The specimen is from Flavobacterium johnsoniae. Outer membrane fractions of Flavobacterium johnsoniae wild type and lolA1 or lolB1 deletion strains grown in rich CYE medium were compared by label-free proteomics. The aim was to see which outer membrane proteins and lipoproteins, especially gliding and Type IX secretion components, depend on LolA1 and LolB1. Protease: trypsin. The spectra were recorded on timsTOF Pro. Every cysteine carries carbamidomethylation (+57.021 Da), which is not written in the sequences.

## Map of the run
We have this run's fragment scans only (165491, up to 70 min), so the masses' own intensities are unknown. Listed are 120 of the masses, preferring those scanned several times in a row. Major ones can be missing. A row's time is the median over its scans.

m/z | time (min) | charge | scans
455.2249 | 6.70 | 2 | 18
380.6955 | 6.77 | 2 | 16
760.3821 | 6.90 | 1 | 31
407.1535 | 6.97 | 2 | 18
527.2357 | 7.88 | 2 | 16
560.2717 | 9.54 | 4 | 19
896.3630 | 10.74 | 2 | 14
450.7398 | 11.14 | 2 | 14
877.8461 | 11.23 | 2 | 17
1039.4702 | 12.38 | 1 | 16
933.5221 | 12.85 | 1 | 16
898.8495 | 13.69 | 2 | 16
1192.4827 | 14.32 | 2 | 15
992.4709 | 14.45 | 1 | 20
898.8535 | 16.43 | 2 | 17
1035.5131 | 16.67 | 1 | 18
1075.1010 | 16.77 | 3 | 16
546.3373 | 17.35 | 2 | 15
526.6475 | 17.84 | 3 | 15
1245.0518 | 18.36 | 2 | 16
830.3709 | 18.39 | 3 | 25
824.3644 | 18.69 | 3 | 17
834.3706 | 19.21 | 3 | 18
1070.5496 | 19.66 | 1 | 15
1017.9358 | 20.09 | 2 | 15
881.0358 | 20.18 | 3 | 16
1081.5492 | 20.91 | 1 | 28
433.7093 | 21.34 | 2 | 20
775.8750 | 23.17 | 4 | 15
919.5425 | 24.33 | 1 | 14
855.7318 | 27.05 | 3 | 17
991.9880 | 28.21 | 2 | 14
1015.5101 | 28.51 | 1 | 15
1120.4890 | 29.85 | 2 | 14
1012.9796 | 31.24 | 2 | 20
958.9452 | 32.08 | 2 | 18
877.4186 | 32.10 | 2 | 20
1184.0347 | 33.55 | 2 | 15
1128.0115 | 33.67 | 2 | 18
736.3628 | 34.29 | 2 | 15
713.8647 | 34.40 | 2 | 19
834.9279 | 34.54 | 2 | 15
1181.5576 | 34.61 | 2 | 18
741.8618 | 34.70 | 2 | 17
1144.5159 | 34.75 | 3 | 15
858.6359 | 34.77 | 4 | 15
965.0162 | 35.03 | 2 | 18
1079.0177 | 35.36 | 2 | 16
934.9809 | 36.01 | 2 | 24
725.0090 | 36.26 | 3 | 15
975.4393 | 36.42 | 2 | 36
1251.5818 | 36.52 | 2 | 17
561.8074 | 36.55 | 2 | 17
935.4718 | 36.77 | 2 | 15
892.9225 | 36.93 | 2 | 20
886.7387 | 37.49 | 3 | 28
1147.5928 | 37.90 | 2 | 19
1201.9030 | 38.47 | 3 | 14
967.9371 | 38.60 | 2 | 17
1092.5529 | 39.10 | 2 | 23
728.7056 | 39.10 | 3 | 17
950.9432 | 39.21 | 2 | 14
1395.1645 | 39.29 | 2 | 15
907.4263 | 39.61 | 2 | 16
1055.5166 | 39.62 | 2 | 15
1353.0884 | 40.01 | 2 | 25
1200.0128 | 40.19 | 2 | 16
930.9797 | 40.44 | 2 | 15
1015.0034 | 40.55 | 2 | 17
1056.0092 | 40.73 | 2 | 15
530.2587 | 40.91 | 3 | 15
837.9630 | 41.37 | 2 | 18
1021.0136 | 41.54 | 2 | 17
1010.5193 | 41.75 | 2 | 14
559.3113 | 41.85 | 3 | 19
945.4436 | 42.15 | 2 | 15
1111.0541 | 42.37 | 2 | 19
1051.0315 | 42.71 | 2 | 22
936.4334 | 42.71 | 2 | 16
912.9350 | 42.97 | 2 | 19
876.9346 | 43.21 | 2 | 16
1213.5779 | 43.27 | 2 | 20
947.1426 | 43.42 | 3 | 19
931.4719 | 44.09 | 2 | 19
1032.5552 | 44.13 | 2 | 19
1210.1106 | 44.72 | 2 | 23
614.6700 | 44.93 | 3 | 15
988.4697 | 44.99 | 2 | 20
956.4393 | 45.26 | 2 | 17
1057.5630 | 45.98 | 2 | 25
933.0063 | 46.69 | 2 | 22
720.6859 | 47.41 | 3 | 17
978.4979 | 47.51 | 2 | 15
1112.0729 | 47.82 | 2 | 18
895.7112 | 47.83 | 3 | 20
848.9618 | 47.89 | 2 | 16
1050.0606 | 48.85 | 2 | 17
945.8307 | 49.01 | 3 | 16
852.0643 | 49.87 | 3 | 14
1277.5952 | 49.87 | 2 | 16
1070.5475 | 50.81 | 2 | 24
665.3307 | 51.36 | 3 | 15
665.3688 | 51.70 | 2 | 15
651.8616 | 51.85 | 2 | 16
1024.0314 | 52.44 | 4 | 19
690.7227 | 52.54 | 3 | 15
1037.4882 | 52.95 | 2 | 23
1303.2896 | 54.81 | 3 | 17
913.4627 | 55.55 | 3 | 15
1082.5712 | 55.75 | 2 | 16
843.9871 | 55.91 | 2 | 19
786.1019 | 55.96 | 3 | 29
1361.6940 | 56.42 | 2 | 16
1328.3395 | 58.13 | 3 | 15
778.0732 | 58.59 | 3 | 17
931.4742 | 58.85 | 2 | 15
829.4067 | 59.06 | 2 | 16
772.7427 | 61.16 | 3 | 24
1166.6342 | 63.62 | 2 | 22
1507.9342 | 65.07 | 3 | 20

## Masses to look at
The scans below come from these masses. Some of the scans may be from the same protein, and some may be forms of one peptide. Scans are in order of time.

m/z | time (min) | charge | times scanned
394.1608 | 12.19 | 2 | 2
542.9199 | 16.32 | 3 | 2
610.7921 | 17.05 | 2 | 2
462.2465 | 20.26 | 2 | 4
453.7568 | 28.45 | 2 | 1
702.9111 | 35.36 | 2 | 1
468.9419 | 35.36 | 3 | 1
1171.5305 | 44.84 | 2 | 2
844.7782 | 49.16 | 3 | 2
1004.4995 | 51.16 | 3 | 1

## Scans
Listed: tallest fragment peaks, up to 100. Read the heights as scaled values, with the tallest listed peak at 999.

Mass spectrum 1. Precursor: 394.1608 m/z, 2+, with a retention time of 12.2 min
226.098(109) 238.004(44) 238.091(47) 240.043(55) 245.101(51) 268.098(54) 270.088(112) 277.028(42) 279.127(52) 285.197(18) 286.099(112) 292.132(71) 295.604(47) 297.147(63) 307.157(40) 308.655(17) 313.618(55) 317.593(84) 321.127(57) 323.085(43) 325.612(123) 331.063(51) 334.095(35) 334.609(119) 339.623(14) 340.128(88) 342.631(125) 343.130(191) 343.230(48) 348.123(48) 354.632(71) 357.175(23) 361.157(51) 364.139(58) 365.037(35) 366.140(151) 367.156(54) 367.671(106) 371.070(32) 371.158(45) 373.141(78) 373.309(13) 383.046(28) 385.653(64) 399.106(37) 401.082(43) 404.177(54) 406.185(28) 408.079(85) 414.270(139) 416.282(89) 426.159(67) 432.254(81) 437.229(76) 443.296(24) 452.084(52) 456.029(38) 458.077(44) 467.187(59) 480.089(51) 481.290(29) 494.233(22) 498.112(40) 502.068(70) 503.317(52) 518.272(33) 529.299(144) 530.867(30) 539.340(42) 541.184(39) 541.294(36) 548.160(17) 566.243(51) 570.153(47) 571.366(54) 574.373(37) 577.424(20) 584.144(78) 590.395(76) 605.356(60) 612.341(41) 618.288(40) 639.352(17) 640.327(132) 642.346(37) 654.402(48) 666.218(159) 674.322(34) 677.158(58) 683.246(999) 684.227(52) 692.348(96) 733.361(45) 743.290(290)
Proposed peptide: none found

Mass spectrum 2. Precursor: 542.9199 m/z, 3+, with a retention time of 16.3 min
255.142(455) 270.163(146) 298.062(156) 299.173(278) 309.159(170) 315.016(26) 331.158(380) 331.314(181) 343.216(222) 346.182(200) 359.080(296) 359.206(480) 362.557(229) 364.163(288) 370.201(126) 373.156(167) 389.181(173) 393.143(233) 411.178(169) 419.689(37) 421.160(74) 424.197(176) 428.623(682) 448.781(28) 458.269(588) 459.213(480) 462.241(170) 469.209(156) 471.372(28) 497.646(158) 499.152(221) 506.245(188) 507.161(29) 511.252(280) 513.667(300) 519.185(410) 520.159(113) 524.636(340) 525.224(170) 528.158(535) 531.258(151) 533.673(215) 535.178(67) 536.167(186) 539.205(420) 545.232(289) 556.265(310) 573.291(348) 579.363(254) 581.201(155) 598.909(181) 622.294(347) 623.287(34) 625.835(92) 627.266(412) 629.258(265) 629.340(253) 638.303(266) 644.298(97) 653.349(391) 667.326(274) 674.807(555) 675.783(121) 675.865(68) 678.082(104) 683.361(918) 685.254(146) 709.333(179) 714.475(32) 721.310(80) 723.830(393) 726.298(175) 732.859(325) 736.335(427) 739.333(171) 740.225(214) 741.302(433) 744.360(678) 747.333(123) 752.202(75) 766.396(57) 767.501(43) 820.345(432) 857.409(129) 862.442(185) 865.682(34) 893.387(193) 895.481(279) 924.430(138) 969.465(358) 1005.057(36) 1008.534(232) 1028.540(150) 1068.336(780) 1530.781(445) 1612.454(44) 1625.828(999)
Proposed peptide: YDKSQNFDGNVSPR (confidence 0.90)
From: TonB-dependent receptor (Fjoh_0821, A5FLQ6)
Peak assignments:
y(2)-NH3	255.142
y(3)	359.206
b(3)-H2O	389.181
y(4)	458.269
b(5)	622.294
y(6)	629.340
y(13)-NH3^2	723.830
b(6)	736.335
y(7)	744.360

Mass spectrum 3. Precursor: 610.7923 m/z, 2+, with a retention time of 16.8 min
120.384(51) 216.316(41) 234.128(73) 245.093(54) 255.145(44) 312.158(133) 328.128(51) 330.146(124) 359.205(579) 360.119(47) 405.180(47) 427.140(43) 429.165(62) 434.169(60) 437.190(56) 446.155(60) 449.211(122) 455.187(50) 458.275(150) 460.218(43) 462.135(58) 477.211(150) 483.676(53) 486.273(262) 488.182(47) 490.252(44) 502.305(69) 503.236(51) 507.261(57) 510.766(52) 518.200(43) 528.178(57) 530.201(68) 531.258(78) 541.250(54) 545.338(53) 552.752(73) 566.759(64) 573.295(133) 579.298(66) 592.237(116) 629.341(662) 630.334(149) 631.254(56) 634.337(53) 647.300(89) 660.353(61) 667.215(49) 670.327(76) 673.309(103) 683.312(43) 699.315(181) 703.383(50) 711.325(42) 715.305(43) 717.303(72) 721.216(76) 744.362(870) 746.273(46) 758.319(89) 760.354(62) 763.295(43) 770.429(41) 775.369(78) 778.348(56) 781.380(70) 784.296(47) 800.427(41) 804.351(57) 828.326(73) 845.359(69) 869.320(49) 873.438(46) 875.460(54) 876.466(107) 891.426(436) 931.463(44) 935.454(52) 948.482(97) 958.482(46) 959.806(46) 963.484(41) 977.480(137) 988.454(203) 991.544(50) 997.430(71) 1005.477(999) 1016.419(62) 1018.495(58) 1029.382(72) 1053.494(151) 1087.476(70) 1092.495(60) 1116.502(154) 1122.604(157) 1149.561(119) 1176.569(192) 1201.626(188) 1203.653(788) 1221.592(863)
Relative to scan 2, this peptide measures about 406.17 Da lighter. Shared peaks include that scan's y(3), y(4), y(6) and y(7).
Proposed peptide: SQNFDGNVSPR (confidence 0.99)
From: TonB-dependent receptor (Fjoh_0821, A5FLQ6)
Peak assignments:
y(2)-NH3	255.145
b(3)	330.146
y(3)	359.205
int(NFDG)	434.169
y(4)	458.275
b(4)	477.211
y(9)^2	503.236
b(5)	592.237
y(6)	629.341
b(6)-H2O	631.254
y(7)	744.362
b(7)-NH3	746.273
b(7)	763.295
b(8)-NH3	845.359
y(8)-H2O	873.438
y(8)	891.426
y(9)-NH3	988.454
y(9)	1005.477
y(10)-NH3	1116.502

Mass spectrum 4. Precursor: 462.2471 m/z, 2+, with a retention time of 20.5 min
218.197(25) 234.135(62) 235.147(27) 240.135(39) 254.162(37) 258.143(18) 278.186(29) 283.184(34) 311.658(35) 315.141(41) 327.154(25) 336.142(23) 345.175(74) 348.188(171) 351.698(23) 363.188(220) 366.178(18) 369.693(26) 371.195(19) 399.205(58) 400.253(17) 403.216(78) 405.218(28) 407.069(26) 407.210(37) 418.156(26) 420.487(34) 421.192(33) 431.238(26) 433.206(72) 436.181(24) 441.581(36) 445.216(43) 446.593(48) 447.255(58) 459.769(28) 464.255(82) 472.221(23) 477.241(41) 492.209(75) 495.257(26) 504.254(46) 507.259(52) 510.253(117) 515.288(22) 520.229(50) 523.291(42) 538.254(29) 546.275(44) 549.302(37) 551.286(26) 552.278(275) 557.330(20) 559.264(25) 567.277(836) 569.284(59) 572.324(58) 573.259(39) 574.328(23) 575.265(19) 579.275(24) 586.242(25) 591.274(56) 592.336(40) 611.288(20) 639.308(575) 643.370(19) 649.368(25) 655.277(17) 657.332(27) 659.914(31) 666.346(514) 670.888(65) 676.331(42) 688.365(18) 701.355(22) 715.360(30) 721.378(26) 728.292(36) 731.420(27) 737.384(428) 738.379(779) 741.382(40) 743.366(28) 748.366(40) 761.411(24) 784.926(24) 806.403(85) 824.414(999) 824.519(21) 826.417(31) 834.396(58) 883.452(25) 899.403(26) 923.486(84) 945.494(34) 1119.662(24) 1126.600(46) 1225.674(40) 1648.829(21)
Proposed peptide: VSAVGFESK (confidence 0.99)
From: TonB-dependent receptor (Fjoh_0821, A5FLQ6)
Peak assignments:
b(3)-H2O	240.135
b(3)	258.143
y(3)-H2O	345.175
y(3)	363.188
int(VGFE)	433.206
y(4)	510.253
y(5)	567.277
y(6)	666.346
y(7)	737.384
y(8)-H2O	806.403
y(8)	824.414
parent	923.486
Likely also present: SVVSGFSGGK/2 at m/z 462.74, with y(4) 348.188, y(5) 495.257, y(6) 552.278, y(7) 639.308, y(8) 738.379

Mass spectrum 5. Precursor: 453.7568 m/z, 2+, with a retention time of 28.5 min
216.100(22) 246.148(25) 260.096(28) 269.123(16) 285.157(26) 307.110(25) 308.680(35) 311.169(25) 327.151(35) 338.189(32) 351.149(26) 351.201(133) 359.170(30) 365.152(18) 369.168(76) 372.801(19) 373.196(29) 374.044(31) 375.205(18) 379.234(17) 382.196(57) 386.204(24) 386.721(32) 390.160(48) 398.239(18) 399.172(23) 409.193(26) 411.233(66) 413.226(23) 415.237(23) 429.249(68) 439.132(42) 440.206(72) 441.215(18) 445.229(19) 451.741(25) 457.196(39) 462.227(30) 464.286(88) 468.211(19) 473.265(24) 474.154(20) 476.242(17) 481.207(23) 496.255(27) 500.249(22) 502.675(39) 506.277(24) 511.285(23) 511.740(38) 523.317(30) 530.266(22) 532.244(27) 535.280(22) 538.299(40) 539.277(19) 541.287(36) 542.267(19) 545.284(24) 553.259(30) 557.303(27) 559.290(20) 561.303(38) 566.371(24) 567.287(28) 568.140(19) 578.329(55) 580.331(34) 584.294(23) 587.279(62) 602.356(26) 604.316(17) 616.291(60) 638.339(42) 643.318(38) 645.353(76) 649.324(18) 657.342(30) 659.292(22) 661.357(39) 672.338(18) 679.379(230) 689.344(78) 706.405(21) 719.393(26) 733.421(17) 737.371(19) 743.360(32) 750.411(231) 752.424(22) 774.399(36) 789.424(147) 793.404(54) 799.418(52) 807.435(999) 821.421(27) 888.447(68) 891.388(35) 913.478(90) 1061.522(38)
Proposed peptide: VGATNLFGK (confidence 0.99)
From: TonB-dependent receptor (Fjoh_0821, A5FLQ6)
Peak assignments:
b(4)-H2O	311.169
y(3)	351.201
int(NLF)	375.205
y(4)	464.286
b(6)-H2O	538.299
b(6)-NH3	539.277
y(5)-NH3	561.303
y(5)	578.329
y(6)	679.379
y(7)	750.411
y(8)-H2O	789.424
y(8)	807.435

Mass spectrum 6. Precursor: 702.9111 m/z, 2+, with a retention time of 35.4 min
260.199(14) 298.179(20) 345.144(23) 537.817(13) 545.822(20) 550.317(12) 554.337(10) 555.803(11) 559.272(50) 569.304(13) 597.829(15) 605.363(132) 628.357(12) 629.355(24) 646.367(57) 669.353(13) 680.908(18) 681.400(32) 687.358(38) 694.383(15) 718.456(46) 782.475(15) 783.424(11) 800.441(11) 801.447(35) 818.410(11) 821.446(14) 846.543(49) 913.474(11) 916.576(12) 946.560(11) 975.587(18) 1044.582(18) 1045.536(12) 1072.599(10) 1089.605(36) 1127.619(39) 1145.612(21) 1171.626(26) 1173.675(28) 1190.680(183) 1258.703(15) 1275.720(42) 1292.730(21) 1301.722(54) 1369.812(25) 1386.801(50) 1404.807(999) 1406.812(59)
Proposed peptide: LTTNEKLPFTLK (confidence 0.99)
From: TonB-dependent receptor (Fjoh_0821, A5FLQ6)
Peak assignments:
y(2)	260.199
b(3)-H2O	298.179
b(5)	559.272
y(5)	605.363
y(11)^2	646.367
b(6)-H2O	669.353
b(6)	687.358
parent-NH3^2	694.383
y(6)	718.456
b(7)-NH3	783.424
b(7)	800.441
y(7)	846.543
y(8)	975.587
b(9)	1044.582
y(9)-NH3	1072.599
b(10)-H2O	1127.619
b(10)	1145.612
y(10)	1190.680
b(11)	1258.703
parent	1404.807

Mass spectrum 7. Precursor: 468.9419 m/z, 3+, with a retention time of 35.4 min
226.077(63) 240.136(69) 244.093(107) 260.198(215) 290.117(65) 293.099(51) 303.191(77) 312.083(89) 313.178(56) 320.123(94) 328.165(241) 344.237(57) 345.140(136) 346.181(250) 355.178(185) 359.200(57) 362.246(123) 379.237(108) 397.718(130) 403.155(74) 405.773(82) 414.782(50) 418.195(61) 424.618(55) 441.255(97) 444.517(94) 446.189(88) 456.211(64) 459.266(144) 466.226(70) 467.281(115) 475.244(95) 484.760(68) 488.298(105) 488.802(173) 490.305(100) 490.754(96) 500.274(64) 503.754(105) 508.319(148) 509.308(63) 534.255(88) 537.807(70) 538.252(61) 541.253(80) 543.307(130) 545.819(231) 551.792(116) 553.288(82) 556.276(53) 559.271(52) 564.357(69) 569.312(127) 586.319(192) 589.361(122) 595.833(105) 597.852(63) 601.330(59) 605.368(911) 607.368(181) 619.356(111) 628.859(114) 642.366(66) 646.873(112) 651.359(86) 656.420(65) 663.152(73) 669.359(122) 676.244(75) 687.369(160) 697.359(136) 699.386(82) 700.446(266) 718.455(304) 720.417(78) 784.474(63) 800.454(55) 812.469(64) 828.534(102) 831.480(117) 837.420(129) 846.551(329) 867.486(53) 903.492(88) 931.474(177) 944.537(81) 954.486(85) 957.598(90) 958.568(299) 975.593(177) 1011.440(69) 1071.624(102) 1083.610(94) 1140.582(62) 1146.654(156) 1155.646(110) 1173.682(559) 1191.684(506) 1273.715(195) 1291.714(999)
The same neutral mass as scan 6, in a different charge state and at about the same time. The peaks in common include scan 6's b(5), b(6), b(7), y(2), y(5), y(6), y(7) and y(8).
Proposed peptide: LTTNEKLPFTLK (confidence 0.99)
From: TonB-dependent receptor (Fjoh_0821, A5FLQ6)
Peak assignments:
y(2)	260.198
y(5)^2	303.191
int(TNE)	345.140
int(TTNE)	446.189
y(8)^2	488.298
y(4)-H2O	490.305
y(4)	508.319
b(5)-H2O	541.253
b(5)	559.271
y(10)^2	595.833
y(5)	605.368
b(6)-H2O	669.359
b(6)	687.369
y(6)-H2O	700.446
y(6)	718.455
b(7)	800.454
y(7)-H2O	828.534
y(7)	846.551
y(8)-NH3	958.568
y(8)	975.593
y(9)-H2O	1071.624
y(11)-H2O	1273.715
y(11)	1291.714

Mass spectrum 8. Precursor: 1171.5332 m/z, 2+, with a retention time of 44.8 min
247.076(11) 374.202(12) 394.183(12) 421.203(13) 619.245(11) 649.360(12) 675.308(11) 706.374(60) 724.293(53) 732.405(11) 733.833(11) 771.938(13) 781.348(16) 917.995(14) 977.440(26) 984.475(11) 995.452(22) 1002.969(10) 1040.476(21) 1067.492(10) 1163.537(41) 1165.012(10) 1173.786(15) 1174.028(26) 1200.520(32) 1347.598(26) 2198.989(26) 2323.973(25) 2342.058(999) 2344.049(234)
Proposed peptide: YVMDSQGTIFTDYDGPIEYK (confidence 0.90)
From: TonB-dependent receptor (Fjoh_0821, A5FLQ6)
Peak assignments:
b(3)	394.183
y(3)-H2O	421.203
y(5)	649.360
y(6)	706.374
b(6)	724.293
b(9)-H2O	977.440
y(8)	984.475
b(9)	995.452
y(18)^2	1040.476
y(10)	1200.520
y(11)	1347.598
parent	2342.058

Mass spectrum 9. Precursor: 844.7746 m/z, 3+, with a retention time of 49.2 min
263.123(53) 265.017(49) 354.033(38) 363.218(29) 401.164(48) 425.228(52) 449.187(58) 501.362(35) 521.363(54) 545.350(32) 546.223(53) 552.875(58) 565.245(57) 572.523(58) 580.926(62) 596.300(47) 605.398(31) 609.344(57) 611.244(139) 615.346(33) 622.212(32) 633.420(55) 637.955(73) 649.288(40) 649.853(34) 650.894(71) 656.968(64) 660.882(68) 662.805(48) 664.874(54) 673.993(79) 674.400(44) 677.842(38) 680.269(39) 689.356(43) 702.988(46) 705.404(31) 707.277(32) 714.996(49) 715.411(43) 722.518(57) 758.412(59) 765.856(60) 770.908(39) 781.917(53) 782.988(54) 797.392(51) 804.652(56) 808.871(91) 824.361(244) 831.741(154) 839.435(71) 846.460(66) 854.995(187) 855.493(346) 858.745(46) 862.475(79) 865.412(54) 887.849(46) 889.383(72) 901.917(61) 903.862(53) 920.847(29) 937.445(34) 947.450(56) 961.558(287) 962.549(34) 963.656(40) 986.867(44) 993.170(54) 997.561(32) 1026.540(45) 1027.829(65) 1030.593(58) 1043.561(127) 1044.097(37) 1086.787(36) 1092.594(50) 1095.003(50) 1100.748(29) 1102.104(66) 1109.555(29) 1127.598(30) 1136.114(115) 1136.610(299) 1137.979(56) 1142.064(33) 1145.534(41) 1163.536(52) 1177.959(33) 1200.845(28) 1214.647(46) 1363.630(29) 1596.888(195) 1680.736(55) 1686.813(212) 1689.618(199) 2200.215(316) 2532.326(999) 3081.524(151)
Proposed peptide: NFADYNVLPAQISFIPKPTGSPR (confidence 0.60)
From: TonB-dependent receptor (Fjoh_0821, A5FLQ6), if the peptide is right
Peak assignments:
b(5)	611.244
y(13)-H2O^2	705.404
b(6)-H2O	707.277
b(7)	824.361
y(16)^2	854.995
y(16)^2 13C	855.493
b(8)	937.445
y(18)^2	961.558
y(21)-NH3^2	1127.598
y(21)^2	1136.114
y(21)^2 13C	1136.610
parent	2532.326

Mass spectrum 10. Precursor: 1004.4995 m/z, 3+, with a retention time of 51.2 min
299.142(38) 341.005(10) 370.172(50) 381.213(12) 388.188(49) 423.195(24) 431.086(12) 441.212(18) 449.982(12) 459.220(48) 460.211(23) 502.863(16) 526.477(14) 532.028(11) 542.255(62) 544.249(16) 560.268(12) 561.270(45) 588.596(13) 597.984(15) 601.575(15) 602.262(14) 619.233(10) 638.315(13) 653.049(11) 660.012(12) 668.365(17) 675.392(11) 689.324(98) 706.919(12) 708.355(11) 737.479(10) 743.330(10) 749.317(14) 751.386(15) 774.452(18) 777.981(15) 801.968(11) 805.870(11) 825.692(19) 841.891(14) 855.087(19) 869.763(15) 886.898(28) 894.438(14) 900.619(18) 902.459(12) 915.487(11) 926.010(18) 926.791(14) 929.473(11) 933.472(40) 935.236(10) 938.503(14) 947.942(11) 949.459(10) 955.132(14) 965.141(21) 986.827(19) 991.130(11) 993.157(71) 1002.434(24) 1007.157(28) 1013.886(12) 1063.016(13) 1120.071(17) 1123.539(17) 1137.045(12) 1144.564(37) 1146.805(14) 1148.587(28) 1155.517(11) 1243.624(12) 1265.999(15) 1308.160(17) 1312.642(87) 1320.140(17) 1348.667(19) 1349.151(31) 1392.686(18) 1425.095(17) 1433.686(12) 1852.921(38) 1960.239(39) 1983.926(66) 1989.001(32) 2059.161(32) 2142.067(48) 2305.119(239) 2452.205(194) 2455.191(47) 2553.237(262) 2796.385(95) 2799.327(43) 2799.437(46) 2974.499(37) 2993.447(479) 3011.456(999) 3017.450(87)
Proposed peptide: NTTAATFYDGLENLKEVNFNTSSISFK (confidence 0.90)
From: TonB-dependent receptor (Fjoh_0821, A5FLQ6)
Peak assignments:
b(4)-H2O	370.172
y(3)	381.213
b(4)	388.188
b(5)-H2O	441.212
b(5)	459.220
b(6)-H2O	542.255
b(6)	560.268
y(6)	668.365
b(7)-H2O	689.324
y(7)-H2O	751.386
y(19)-NH3^2	1063.016
y(10)	1144.564
b(11)	1155.517
y(11)	1243.624
y(23)^2	1312.642
y(19)	2142.067
y(20)	2305.119
y(21)	2452.205
y(22)	2553.237
y(25)	2796.385
parent	3011.456

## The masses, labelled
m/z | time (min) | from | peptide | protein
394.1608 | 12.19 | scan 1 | unknown | -
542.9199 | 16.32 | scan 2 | YDKSQNFDGNVSPR | TonB-dependent receptor (A5FLQ6)
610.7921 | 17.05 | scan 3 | SQNFDGNVSPR | TonB-dependent receptor (A5FLQ6)
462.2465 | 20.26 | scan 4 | VSAVGFESK | TonB-dependent receptor (A5FLQ6)
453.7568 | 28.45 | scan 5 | VGATNLFGK | TonB-dependent receptor (A5FLQ6)
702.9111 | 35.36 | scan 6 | LTTNEKLPFTLK | TonB-dependent receptor (A5FLQ6)
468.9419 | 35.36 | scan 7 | LTTNEKLPFTLK | TonB-dependent receptor (A5FLQ6)
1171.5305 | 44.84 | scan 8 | YVMDSQGTIFTDYDGPIEYK | TonB-dependent receptor (A5FLQ6)
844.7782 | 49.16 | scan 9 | NFADYNVLPAQISFIPKPTGSPR (uncertain) | TonB-dependent receptor (A5FLQ6), if the peptide is right
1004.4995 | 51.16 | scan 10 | NTTAATFYDGLENLKEVNFNTSSISFK | TonB-dependent receptor (A5FLQ6)

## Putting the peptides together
- Scans 2, 3, 4, 5, 6, 7, 8 and 10: 7 peptides of TonB-dependent receptor (Fjoh_0821, A5FLQ6). These scans cover residues 57-77, 130-156, 542-561, 586-599 and 898-906 of its 929 residues. Scan 9 may belong here too.